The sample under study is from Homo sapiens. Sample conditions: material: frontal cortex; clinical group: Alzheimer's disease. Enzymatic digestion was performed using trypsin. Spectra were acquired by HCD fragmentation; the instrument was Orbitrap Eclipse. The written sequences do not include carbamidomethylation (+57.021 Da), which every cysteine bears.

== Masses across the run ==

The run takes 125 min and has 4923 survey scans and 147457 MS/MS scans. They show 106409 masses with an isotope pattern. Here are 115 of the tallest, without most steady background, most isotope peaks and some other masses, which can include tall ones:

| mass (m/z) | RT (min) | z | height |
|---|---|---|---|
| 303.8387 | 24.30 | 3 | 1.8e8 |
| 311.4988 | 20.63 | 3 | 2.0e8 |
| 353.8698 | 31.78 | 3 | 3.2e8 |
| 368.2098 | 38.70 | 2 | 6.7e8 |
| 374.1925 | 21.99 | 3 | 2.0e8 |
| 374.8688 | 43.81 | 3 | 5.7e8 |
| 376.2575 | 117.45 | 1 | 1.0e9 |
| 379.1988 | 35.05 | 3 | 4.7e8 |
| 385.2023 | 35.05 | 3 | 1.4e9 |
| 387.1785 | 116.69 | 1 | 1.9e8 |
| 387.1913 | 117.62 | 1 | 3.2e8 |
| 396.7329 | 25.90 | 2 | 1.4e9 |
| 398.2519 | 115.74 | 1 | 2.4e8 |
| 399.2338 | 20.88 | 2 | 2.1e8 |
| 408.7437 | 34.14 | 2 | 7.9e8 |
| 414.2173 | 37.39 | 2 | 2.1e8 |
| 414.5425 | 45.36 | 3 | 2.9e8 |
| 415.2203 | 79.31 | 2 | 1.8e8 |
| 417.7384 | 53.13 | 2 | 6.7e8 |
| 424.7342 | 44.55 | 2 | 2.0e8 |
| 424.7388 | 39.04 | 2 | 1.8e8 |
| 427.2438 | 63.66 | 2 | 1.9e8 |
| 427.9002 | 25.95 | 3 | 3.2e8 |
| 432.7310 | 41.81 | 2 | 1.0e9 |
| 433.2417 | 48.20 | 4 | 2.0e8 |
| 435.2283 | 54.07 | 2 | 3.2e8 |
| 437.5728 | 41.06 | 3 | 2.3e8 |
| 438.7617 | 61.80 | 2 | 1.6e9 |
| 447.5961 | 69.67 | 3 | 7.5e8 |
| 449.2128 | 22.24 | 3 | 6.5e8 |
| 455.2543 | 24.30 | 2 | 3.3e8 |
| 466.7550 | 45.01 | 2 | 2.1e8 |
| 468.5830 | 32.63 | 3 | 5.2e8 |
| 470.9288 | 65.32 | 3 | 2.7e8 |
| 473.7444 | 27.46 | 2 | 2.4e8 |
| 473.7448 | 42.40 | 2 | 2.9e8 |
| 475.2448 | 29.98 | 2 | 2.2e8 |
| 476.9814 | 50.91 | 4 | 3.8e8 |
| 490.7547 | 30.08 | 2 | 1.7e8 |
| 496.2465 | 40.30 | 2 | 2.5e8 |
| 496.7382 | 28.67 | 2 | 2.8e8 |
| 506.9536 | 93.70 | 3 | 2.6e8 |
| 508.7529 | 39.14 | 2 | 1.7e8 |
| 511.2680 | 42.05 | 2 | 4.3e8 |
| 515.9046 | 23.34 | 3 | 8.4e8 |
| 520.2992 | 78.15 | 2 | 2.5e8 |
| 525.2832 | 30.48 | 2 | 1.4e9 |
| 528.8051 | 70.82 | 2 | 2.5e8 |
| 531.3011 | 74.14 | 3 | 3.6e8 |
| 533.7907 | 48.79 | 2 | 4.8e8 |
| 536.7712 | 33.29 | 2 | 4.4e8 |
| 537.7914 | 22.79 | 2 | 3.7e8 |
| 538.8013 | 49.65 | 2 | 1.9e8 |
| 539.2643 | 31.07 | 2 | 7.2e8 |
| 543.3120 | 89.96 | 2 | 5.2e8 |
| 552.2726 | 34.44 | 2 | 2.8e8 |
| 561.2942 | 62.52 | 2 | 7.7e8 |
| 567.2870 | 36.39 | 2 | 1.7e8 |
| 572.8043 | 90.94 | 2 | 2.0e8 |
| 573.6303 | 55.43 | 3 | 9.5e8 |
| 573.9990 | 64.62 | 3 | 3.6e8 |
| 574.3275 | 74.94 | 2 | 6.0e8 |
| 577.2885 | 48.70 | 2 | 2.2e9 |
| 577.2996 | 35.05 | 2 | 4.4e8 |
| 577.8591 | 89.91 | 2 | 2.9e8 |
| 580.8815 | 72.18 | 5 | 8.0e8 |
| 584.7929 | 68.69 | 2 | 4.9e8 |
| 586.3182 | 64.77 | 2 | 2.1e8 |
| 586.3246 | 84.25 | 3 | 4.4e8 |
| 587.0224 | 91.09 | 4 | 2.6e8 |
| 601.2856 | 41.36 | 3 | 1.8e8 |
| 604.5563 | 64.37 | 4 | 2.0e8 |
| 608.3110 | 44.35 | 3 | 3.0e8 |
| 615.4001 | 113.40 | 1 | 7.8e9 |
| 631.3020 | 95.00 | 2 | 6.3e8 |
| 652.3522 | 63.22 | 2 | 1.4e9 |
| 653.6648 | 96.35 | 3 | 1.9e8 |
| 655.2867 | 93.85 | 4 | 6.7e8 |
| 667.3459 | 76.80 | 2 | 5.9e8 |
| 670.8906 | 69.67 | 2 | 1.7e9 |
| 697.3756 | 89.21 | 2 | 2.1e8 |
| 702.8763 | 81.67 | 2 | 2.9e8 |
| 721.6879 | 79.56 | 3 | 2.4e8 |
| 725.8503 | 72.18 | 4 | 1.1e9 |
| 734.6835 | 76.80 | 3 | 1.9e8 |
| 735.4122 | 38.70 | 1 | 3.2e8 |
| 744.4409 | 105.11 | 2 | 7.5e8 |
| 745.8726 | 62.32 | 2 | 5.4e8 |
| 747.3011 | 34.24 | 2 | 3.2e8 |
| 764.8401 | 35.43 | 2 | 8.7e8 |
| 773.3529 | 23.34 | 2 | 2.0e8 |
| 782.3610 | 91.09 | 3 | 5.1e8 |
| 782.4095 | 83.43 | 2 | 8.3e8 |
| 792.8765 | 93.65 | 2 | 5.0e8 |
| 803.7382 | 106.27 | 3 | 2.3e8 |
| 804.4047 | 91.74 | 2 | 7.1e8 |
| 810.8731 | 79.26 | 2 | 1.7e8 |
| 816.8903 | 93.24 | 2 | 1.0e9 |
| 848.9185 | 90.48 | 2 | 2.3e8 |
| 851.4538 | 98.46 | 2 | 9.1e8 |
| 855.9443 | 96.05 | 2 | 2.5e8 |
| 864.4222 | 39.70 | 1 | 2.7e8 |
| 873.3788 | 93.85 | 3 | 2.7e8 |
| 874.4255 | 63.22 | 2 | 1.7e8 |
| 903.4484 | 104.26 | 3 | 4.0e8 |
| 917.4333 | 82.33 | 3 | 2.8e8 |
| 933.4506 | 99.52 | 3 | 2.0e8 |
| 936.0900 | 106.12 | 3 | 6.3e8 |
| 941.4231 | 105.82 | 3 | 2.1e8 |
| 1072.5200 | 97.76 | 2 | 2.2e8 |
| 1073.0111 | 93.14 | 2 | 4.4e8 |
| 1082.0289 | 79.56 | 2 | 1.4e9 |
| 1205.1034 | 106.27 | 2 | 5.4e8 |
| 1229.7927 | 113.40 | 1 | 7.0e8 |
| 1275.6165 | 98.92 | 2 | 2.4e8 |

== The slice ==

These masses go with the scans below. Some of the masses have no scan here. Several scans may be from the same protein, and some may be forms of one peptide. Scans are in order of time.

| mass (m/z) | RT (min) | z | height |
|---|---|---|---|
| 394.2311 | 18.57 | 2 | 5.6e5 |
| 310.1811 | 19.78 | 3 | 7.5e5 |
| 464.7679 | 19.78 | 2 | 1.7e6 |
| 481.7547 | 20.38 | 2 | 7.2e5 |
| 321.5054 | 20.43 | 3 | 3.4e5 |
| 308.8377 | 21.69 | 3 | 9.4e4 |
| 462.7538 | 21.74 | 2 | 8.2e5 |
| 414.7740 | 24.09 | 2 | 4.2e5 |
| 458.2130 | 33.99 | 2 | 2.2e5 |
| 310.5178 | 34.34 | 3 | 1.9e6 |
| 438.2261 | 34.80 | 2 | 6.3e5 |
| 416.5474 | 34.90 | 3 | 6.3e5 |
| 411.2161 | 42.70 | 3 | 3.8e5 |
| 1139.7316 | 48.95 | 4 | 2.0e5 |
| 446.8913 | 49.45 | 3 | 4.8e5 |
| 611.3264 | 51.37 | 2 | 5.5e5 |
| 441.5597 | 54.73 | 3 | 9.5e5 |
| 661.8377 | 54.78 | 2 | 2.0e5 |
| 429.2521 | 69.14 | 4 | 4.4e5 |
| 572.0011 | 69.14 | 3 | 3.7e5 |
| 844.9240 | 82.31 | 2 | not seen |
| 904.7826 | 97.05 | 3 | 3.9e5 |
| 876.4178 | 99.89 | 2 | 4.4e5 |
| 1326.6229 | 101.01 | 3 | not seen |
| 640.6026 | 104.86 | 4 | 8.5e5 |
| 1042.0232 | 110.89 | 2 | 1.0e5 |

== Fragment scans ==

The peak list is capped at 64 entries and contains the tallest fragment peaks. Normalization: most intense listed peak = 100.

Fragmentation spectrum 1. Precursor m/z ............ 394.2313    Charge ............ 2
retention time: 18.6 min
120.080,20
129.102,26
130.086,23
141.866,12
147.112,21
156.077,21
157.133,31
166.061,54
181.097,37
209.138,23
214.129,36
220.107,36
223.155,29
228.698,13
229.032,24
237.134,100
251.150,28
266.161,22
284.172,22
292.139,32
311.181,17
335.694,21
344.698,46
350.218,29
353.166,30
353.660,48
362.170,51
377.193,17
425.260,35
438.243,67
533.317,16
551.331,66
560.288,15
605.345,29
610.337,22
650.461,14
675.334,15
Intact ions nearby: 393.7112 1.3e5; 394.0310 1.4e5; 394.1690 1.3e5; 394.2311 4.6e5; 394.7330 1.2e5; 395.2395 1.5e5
Assignments: {"147.112": "y1+", "284.172": "y2+", "438.243": "y4+", "551.331": "y5+", "344.698": "y6++", "237.134": "b2+", "350.218": "b3+", "129.102": "y1-H2O+", "130.086": "y1-NH3+", "266.161": "y2-H2O+", "209.138": "a2+", "292.139": "internal PGH"}
Top hit: VHLPGHK
Est. probability: 0.99

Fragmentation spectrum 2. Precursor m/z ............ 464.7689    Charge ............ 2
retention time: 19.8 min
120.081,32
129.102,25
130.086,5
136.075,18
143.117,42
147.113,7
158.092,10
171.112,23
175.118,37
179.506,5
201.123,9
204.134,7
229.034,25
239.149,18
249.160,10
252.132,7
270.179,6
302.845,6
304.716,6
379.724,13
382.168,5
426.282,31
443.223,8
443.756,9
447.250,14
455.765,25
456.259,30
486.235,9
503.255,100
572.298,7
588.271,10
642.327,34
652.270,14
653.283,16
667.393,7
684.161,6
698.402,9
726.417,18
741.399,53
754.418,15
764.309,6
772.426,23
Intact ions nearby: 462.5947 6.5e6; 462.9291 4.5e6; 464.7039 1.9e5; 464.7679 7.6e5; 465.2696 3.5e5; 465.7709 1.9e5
Assignments: {"175.118": "y1+", "503.255": "y5+", "252.132": "y5++", "171.112": "b2+", "270.179": "b3+", "426.282": "b4+", "667.393": "b7+", "754.418": "b8+", "158.092": "y1-NH3+", "642.327": "y6-NH3+", "741.399": "y7-NH3+", "143.117": "a2+", "455.765": "precursor-H2O++", "456.259": "precursor-NH3++"}
Top hit: GLVRPGSSR
Est. probability: 0.99

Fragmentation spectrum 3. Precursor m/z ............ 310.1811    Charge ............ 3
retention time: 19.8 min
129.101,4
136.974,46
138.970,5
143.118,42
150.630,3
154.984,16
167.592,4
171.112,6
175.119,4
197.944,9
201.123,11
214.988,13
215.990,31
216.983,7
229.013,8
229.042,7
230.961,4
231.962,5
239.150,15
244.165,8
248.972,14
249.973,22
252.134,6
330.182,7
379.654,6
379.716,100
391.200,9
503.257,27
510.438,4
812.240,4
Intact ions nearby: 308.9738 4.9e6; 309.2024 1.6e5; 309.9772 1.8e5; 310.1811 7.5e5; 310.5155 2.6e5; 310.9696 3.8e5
Same neutral mass as scan 2, at another charge and at about the same time. The peaks in common include scan 2's b2+, y1+, y5+ and y5++.
Assignments: {"175.119": "y1+", "503.257": "y5+", "252.134": "y5++", "330.182": "y6++", "379.716": "y7++", "171.112": "b2+", "143.118": "a2+"}
Top hit: GLVRPGSSR
Est. probability: 0.95

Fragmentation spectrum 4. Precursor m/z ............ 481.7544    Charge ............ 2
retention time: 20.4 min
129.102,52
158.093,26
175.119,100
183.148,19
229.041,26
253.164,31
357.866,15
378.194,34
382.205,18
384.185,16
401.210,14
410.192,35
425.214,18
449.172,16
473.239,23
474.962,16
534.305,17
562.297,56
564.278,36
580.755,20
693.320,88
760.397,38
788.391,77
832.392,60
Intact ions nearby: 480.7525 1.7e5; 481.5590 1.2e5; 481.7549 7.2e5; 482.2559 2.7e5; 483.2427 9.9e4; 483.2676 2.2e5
Assignments: {"175.119": "y1+", "401.210": "y3+", "564.278": "y4+", "693.320": "y5+", "425.214": "y6++", "562.297": "b4+", "788.391": "b6+", "158.093": "y1-NH3+", "384.185": "y3-NH3+", "832.392": "y6-NH3+", "253.164": "b2-NH3+", "382.205": "b3-NH3+", "534.305": "a4+", "760.397": "a6+", "473.239": "precursor-NH3++"}
Top hit: IREYPER
Est. probability: 0.99

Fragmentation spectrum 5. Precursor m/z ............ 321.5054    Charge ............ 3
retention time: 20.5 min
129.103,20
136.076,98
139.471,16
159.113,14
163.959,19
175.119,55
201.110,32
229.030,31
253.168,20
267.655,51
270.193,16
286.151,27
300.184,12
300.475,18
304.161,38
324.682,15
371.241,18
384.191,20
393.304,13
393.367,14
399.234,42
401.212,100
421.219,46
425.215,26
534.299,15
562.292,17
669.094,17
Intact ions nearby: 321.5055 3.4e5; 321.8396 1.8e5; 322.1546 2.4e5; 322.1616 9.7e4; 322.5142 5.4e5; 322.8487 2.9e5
Same neutral mass as scan 4, at another charge and at about the same time. The peaks in common include scan 4's b4+, y1+, y3+ and y6++.
Assignments: {"175.119": "y1+", "304.161": "y2+", "401.212": "y3+", "201.110": "y3++", "425.215": "y6++", "270.193": "b2+", "399.234": "b3+", "562.292": "b4+", "286.151": "y2-H2O+", "384.191": "y3-NH3+", "253.168": "b2-NH3+", "371.241": "a3+", "534.299": "a4+", "136.076": "imm. Y"}
Top hit: IREYPER
Est. probability: 0.99

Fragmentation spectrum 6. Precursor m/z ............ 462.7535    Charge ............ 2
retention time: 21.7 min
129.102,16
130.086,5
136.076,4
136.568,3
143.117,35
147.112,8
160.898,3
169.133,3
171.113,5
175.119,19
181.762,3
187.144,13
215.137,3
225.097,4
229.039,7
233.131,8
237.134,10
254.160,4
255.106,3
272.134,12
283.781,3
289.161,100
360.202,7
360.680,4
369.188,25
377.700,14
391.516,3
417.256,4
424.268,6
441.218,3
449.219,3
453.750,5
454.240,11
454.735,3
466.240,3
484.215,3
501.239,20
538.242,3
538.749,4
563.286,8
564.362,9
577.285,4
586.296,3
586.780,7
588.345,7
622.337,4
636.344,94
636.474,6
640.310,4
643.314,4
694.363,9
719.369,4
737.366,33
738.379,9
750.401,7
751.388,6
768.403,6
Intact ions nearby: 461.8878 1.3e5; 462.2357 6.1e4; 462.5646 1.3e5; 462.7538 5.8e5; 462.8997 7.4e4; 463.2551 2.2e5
Assignments: {"175.119": "y1+", "289.161": "y2+", "501.239": "y4+", "377.700": "y6++", "171.113": "b2+", "424.268": "b4+", "636.344": "b6+", "272.134": "y2-NH3+", "484.215": "y4-NH3+", "640.310": "y5-NH3+", "737.366": "y6-NH3+", "369.188": "y6-NH3++", "143.117": "a2+", "453.750": "precursor-H2O++", "454.240": "precursor-NH3++", "254.160": "internal PR", "466.240": "internal PRPD"}
Top hit: GLPRPDNR
Est. probability: 0.95

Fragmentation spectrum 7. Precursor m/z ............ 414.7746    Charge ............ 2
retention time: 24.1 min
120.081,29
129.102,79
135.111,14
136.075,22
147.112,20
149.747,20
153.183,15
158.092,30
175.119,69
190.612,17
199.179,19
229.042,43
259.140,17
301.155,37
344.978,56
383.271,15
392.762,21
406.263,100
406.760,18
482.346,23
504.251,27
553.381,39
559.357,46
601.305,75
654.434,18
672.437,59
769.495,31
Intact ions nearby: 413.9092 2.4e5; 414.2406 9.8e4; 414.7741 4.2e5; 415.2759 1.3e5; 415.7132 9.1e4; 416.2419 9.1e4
Assignments: {"175.119": "y1+", "559.357": "y5+", "672.437": "y6+", "383.271": "b3+", "482.346": "b4+", "553.381": "b5+", "654.434": "b6+", "158.092": "y1-NH3+", "259.140": "y2-NH3+", "406.263": "precursor-NH3++"}
Top hit: RLIVATR
Est. probability: 0.95

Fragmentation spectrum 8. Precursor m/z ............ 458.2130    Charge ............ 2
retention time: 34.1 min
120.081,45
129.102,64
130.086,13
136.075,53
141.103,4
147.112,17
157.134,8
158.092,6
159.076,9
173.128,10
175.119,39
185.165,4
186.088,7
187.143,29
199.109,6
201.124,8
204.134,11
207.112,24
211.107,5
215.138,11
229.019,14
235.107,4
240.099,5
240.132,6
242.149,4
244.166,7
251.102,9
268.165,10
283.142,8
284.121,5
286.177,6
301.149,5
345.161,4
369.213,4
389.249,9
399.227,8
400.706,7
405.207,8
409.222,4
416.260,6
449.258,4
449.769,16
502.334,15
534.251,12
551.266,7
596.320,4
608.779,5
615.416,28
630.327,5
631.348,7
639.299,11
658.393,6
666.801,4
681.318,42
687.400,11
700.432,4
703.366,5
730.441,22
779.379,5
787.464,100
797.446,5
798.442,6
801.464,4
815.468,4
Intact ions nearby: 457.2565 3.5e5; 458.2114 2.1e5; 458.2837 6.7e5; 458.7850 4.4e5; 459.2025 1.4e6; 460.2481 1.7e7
Assignments: {"175.119": "y1+", "405.207": "y3+", "534.251": "y4+", "681.318": "y5+", "235.107": "b2+", "158.092": "y1-NH3+", "207.112": "a2+", "120.081": "imm. F", "136.075": "imm. Y"}
Top hit: AYFETER
Est. probability: 0.50
Other contenders: none of these, 0.50
Probably co-isolated: KGDIITIR [z=2] - b3+ 301.149, y3+ 389.249, y4+ 502.334, y5+ 615.416, y6+ 730.441, y7+ 787.464

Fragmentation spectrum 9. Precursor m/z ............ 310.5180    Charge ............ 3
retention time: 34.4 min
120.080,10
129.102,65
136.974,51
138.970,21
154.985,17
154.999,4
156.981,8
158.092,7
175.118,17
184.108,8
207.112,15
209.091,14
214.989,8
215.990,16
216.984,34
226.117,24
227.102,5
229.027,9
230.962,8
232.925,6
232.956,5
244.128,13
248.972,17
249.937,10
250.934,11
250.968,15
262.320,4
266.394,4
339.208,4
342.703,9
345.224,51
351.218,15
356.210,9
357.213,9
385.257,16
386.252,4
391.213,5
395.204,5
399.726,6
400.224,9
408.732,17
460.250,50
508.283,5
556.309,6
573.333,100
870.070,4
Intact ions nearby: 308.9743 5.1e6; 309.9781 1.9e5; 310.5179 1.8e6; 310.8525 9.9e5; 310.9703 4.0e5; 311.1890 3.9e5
Assignments: {"175.118": "y1+", "345.224": "y3+", "460.250": "y4+", "573.333": "y5+", "351.218": "y6++", "408.732": "y7++", "357.213": "b3+", "158.092": "y1-NH3+", "556.309": "y5-NH3+", "342.703": "y6-NH3++", "399.726": "y7-H2O++", "244.128": "internal DK"}
Top hit: LDKLDGLR
Est. probability: 0.99

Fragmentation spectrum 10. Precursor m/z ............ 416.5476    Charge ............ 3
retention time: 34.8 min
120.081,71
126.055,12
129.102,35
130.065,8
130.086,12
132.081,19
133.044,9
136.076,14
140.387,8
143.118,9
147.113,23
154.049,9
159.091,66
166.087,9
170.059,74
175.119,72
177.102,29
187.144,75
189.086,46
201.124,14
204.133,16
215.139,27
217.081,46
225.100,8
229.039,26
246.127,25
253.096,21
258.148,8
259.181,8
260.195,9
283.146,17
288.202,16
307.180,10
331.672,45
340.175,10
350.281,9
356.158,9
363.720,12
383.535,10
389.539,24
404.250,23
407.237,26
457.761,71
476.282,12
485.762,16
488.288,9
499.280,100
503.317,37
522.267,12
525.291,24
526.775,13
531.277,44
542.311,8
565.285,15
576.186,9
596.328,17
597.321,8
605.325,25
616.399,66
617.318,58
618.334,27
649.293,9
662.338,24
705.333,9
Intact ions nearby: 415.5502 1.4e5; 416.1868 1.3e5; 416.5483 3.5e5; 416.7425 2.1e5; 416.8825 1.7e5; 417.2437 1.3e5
Assignments: {"175.119": "y1+", "542.311": "y4+", "307.180": "y5++", "363.720": "y6++", "407.237": "y7++", "457.761": "y8++", "531.277": "y9++", "525.291": "y4-NH3+", "596.328": "y5-NH3+", "499.280": "y9-CH4SO++", "522.267": "y9-H2O++", "159.091": "imm. W"}
Top hit: WM[+15.9949]TSLAPNRR
Est. probability: 0.99

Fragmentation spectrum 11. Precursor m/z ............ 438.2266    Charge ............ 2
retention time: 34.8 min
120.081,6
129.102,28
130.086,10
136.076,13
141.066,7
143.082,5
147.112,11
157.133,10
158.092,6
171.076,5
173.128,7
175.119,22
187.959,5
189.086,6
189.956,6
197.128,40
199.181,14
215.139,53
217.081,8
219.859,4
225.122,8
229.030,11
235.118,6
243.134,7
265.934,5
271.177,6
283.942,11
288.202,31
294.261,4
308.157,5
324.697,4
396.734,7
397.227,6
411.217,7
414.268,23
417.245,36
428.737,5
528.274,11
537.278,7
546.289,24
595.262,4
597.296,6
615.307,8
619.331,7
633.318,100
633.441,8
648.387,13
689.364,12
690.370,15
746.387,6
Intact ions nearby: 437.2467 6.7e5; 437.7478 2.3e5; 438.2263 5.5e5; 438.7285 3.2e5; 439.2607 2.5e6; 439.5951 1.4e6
Assignments: {"175.119": "y1+", "288.202": "y2+", "417.245": "y3+", "546.289": "y4+", "633.318": "y5+", "243.134": "b2+", "158.092": "y1-NH3+", "271.177": "y2-NH3+", "528.274": "y4-H2O+", "615.307": "y5-H2O+", "308.157": "y5-H2O++", "225.122": "b2-H2O+", "215.139": "a2+", "189.086": "internal SE-CO", "217.081": "internal SE"}
Top hit: ELSEELR
Est. probability: 0.99

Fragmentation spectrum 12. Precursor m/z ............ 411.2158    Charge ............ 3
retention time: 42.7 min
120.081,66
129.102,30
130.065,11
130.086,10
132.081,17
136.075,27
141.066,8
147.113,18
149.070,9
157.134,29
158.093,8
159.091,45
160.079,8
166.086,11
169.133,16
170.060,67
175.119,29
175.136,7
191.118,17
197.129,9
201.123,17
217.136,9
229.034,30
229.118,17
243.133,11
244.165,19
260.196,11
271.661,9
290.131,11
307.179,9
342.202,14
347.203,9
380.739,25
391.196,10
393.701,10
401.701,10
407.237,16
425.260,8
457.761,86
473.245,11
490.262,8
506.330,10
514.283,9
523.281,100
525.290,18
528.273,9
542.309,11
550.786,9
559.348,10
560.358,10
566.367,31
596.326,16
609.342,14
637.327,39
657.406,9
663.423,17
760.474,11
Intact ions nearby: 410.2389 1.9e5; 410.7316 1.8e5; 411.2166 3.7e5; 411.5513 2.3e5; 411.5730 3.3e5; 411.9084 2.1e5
Relative to scan 10, the neutral mass is about 16.00 Da lighter. Shared peaks include scan 10's y1+, y5++, y7++ and y8++. Moved by the same mass, divided by the ion's charge: that scan's y9++ to 523.281.
Assignments: {"175.119": "y1+", "271.661": "y4++", "307.179": "y5++", "407.237": "y7++", "457.761": "y8++", "523.281": "y9++", "158.093": "y1-NH3+", "525.290": "y4-NH3+", "596.326": "y5-NH3+", "290.131": "a2+", "159.091": "imm. W"}
Top hit: WMTSLAPNRR
Est. probability: 0.99
Probably co-isolated: VEIMPPPPKPK [z=3] - y1+ 147.113, b2+ 229.118, y2+ 244.165, b3+ 342.202, b4+ 473.245, y5+ 566.367, y7+ 760.474

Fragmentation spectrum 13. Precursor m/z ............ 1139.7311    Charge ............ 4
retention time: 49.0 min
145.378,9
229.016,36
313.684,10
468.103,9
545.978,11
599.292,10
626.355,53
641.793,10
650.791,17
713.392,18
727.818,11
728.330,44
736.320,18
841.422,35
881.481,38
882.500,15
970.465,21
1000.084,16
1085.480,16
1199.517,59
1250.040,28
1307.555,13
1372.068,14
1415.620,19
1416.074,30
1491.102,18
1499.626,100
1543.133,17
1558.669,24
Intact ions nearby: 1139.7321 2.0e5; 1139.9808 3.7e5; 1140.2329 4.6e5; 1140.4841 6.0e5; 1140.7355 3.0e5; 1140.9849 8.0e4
Assignments: {"626.355": "y5+", "313.684": "y5++", "713.392": "y6+", "881.481": "y8+", "1250.040": "y21++", "1307.555": "y22++", "1372.068": "y23++", "1499.626": "y26++", "1000.084": "y26+++", "1543.133": "y27++", "599.292": "b5+", "728.330": "b6+", "841.422": "b7+", "970.465": "b8+", "1085.480": "b9+", "1199.517": "b10+", "650.791": "b11++", "736.320": "b13++", "1558.669": "b14+", "1491.102": "y26-NH3++", "641.793": "b11-H2O++", "727.818": "b13-NH3++"}
Top hit: RQQDAEIEDNTNGSPASEDTPEEEEEEEEEEEPASPPERK
Est. probability: 0.90

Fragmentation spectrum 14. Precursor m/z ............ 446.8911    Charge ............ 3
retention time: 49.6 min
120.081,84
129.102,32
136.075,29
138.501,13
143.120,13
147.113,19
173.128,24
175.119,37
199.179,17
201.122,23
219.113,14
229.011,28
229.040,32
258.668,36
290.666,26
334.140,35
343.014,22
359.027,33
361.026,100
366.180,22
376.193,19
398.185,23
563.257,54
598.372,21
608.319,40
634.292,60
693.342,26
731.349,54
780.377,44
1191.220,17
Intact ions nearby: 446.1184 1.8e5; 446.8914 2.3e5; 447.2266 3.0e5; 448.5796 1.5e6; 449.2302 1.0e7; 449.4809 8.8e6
Assignments: {"175.119": "y1+", "563.257": "y4+", "634.292": "y5+", "731.349": "y6+", "366.180": "y6++", "398.185": "b3+", "608.319": "b5+"}
Top hit: M[+15.9949]IHPIPADSWR
Est. probability: 0.99

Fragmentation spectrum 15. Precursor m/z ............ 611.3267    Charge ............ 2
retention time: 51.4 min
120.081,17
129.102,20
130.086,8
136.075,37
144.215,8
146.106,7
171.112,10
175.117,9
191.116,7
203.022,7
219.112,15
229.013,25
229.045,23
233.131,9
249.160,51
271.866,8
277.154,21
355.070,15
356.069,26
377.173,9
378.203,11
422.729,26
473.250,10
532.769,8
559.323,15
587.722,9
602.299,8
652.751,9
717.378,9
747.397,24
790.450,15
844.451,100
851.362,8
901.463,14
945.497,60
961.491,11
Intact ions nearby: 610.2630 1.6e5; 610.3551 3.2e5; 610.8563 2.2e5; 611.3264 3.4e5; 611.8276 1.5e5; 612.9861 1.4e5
Assignments: {"175.117": "y1+", "559.323": "y5+", "747.397": "y7+", "844.451": "y8+", "422.729": "y8++", "945.497": "y9+", "473.250": "y9++", "277.154": "b2+", "378.203": "b3+", "249.160": "a2+", "136.075": "imm. Y"}
Top hit: YITPSTSLSPR
Est. probability: 0.99

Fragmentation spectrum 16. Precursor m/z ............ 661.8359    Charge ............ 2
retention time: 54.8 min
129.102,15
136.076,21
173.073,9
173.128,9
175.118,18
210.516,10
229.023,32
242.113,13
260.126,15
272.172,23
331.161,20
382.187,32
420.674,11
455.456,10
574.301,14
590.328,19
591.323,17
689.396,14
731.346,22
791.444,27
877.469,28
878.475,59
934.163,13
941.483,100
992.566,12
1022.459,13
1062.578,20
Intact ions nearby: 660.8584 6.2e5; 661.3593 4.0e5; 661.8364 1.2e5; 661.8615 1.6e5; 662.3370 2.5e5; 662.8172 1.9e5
Compared with scan 14, this peptide measures about 15.99 Da lighter. Recurring here: scan 14's y1+ and y6+. Moved by the same mass: scan 14's b3+ to 382.187.
Assignments: {"175.118": "y1+", "731.346": "y6+", "941.483": "y8+", "382.187": "b3+"}
Top hit: MIHPIPADSWR
Est. probability: 0.90
Probably co-isolated: TSAALSTVGSAISR [z=2] - b3+ 260.126, b4+ 331.161, y6+ 590.328, y7+ 689.396, y9+ 877.469

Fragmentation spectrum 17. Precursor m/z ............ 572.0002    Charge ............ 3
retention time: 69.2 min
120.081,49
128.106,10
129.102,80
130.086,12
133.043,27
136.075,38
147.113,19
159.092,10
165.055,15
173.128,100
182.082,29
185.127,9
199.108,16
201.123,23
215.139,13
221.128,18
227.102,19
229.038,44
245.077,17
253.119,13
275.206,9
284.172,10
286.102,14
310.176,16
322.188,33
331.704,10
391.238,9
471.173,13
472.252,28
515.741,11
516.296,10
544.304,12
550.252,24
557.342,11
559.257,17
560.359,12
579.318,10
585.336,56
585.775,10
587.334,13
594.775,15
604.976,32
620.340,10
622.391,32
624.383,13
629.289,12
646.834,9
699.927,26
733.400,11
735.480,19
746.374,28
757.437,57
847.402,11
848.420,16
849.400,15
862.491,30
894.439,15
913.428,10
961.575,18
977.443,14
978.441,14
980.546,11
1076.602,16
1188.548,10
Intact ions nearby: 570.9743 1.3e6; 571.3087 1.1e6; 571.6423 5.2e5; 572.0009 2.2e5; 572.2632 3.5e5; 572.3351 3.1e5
Assignments: {"147.113": "y1+", "310.176": "y2+", "699.927": "y12++", "757.437": "y13++", "201.123": "b2+", "129.102": "y1-H2O+", "130.086": "y1-NH3+", "557.342": "y9-H2O++", "173.128": "a2+", "136.075": "imm. Y"}
Top hit: SIDGPIRLPIVDKYK
Est. probability: 0.90

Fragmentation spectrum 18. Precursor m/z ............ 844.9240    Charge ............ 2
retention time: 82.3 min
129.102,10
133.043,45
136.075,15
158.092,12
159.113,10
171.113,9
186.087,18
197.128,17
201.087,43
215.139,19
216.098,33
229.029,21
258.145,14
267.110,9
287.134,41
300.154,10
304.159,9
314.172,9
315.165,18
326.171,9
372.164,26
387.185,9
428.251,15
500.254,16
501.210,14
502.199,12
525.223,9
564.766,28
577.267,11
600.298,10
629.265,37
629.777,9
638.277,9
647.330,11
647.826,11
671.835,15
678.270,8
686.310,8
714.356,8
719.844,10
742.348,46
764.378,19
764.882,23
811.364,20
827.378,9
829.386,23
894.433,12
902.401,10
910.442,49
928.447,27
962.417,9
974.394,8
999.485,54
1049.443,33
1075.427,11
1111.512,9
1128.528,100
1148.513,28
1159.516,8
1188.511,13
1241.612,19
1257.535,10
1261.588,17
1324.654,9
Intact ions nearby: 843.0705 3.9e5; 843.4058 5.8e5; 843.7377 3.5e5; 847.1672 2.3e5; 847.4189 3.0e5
Assignments: {"304.159": "y2+", "962.417": "y7+", "1049.443": "y8+", "525.223": "y8++", "1148.513": "y9+", "1261.588": "y10+", "315.165": "b3+", "428.251": "b4+", "158.092": "y1-NH3+", "287.134": "y2-NH3+"}
Top hit: SLNLLVSHFMENER
Est. probability: 0.90

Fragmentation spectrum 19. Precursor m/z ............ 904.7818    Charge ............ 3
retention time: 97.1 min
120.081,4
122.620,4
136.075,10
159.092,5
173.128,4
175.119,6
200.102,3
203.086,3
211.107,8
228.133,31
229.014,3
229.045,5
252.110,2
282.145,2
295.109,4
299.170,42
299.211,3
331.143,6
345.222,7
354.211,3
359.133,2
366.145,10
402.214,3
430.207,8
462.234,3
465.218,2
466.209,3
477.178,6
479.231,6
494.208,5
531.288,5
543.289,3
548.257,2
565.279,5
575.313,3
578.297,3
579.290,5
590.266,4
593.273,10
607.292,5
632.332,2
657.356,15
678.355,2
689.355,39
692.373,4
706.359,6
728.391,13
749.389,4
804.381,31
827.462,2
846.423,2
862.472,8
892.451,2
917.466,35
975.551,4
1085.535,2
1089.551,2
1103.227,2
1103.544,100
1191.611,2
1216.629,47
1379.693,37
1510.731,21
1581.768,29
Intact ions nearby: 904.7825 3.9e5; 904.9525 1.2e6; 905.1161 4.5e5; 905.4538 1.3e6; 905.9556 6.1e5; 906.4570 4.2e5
Assignments: {"657.356": "y6+", "728.391": "y7+", "827.462": "y8+", "1089.551": "y10+", "252.110": "b2+", "579.290": "b5+", "692.373": "b6+", "749.389": "b7+", "862.472": "b8+", "975.551": "b9+", "120.081": "imm. F"}
Top hit: HNVEVLGILSDDTETDFVAPGENLK
Est. probability: 0.90
Probably co-isolated: VQAMYIWIDGTGEGLR [z=2] - y1+ 175.119, b2+ 228.133, b3+ 299.170, y3+ 345.222, y5+ 531.288, b5+ 593.273, y6+ 632.332, y7+ 689.355, b6+ 706.359, y8+ 804.381, y9+ 917.466, y10+ 1103.544, y11+ 1216.629, y12+ 1379.693, y13+ 1510.731, y14+ 1581.768

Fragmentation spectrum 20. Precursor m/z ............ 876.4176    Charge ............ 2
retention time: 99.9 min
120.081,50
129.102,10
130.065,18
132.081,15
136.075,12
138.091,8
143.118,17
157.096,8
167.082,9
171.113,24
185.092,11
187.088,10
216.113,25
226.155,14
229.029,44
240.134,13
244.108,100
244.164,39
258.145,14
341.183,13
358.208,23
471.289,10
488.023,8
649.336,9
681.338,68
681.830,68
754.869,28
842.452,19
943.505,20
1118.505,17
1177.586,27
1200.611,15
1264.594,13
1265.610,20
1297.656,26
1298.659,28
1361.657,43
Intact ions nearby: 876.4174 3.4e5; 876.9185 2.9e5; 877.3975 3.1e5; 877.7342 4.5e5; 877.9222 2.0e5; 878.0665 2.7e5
Assignments: {"244.164": "y2+", "358.208": "y3+", "471.289": "y4+", "842.452": "y7+", "943.505": "y8+", "1177.586": "y10+", "1264.594": "y11+", "1361.657": "y12+", "681.338": "y12++", "754.869": "y13++", "244.108": "b2+", "129.102": "y1-H2O+", "226.155": "y2-H2O+", "341.183": "y3-NH3+", "1200.611": "y11-CH4SO+", "1297.656": "y12-CH4SO+", "649.336": "y12-CH4SO++", "216.113": "a2+", "157.096": "internal PS-CO", "167.082": "internal PS-H2O", "185.092": "internal PS", "120.081": "imm. F", "1298.659": "y12-CH4SO+ isotope"}
Top hit: GWFPSSM[+15.9949]TEEILNPK
Est. probability: 0.99

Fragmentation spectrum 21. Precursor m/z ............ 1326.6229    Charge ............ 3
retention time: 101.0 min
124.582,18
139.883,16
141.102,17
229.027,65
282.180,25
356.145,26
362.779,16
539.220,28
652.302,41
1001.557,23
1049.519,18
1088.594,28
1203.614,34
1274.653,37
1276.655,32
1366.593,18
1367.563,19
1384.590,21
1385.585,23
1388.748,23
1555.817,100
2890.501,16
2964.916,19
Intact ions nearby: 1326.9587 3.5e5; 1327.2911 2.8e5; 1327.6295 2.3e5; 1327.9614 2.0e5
Assignments: {"1001.557": "y9+", "1088.594": "y10+", "1203.614": "y11+", "1274.653": "y12+", "1555.817": "y15+", "539.220": "b6+", "652.302": "b7+", "1384.590": "b15+", "282.180": "internal PAL", "356.145": "internal PEE", "1385.585": "b15+ isotope"}
Top hit: DSAAGHLPGSESSSTPGNGATPEEWPALADSPTTLTEALR
Est. probability: 0.60
Other contenders: none of these, 0.40

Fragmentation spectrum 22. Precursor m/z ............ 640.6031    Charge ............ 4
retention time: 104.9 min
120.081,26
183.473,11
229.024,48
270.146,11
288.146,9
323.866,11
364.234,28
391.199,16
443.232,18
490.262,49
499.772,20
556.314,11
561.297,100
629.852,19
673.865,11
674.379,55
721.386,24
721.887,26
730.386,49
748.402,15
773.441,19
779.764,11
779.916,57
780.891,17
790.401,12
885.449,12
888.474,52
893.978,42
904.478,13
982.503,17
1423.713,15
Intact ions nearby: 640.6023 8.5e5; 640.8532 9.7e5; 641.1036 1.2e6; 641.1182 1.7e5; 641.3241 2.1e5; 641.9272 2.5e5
Assignments: {"391.199": "y3+", "490.262": "y4+", "561.297": "y5+", "674.379": "y6+", "773.441": "y7+", "888.474": "y8+", "364.234": "b3+", "748.402": "b7+", "885.449": "b8+", "443.232": "b8++", "499.772": "b9++", "556.314": "b10++", "629.852": "b11++", "730.386": "b13++", "779.916": "b14++", "893.978": "b16++", "721.386": "b13-H2O++", "721.887": "b13-NH3++", "120.081": "imm. F"}
Top hit: ILHPSEAHILFSNVLDVLAVSER
Est. probability: 0.99

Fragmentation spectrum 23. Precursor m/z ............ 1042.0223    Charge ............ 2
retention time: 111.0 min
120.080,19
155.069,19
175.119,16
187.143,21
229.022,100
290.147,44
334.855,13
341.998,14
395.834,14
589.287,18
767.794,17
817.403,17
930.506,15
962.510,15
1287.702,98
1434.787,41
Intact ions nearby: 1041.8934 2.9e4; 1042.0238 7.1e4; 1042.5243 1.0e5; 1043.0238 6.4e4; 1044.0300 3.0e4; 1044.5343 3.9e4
Assignments: {"175.119": "y1+", "290.147": "y2+", "589.287": "y5+", "817.403": "y7+", "930.506": "y8+", "1287.702": "y11+", "1434.787": "y12+", "187.143": "a2+", "120.080": "imm. F"}
Top hit: TLDDGFFPFIILDAIN[+0.9840]DR
Est. probability: 0.90

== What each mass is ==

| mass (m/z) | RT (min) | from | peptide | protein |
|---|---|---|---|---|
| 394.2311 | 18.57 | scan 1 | VHLPGHK | YLPM1 |
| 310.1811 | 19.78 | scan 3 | GLVRPGSSR | YLPM1 |
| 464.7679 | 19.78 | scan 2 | GLVRPGSSR | YLPM1 |
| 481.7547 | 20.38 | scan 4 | IREYPER | YLPM1 |
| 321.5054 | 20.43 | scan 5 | IREYPER | YLPM1 |
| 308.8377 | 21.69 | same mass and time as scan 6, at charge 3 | GLPRPDNR | YLPM1 |
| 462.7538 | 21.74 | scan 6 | GLPRPDNR | YLPM1 |
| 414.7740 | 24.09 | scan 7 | RLIVATR | EPM2AIP1 |
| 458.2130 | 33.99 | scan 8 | AYFETER (uncertain) | GSPT2, if the peptide is right |
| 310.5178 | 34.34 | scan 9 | LDKLDGLR | YLPM1 |
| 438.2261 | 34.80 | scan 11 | ELSEELR | EPM2AIP1 |
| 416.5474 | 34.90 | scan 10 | WM[+15.9949]TSLAPNRR | NGEF |
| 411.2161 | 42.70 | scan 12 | WMTSLAPNRR | NGEF |
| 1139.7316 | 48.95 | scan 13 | RQQDAEIEDNTNGSPASEDTPEEEEEEEEEEEPASPPERK | NGEF |
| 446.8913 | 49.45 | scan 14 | M[+15.9949]IHPIPADSWR | NGEF |
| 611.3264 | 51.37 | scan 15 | YITPSTSLSPR | YLPM1 |
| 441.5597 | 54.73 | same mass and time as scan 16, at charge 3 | MIHPIPADSWR | NGEF |
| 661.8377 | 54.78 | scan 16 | MIHPIPADSWR | NGEF |
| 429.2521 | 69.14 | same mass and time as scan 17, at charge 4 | SIDGPIRLPIVDKYK | GSPT2 |
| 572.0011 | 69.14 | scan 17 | SIDGPIRLPIVDKYK | GSPT2 |
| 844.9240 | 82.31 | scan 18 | SLNLLVSHFMENER | NGEF |
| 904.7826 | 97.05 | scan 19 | HNVEVLGILSDDTETDFVAPGENLK | GSPT2 |
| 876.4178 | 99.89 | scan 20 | GWFPSSM[+15.9949]TEEILNPK | NGEF |
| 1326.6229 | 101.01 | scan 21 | DSAAGHLPGSESSSTPGNGATPEEWPALADSPTTLTEALR (uncertain) | a variant or close relative of NGEF, if the peptide is right |
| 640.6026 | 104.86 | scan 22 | ILHPSEAHILFSNVLDVLAVSER | NGEF |
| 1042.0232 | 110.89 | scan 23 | TLDDGFFPFIILDAIN[+0.9840]DR | YLPM1 |

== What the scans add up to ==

- Scans 1, 2, 3, 4, 5, 6, 9, 15 and 23: 7 peptides of YLP motif-containing protein 1 (YLPM1, P49750). These scans cover residues 311-317, 821-831, 999-1006, 1082-1090, 1373-1379, 1920-1937 and 2054-2061 of its 2146 residues.
- Scans 7 and 11: 2 peptides of EPM2A-interacting protein 1 (EPM2AIP1, Q7L775). These scans cover residues 44-50 and 393-399 of its 607 residues.
- Scans 10, 12, 13, 14, 16, 18, 20 and 22: 6 peptides of Ephexin-1 (NGEF, Q8N5V2). These scans cover residues 159-169, 195-234, 291-304, 308-330, 592-601 and 661-675 of its 710 residues. Scan 21 may belong here too.
- Scans 17 and 19: 2 peptides of Eukaryotic peptide chain release factor GTP-binding subunit ERF3B (GSPT2, Q8IYD1). These scans cover residues 426-440 and 468-492 of its 628 residues. Scan 8 may belong here too.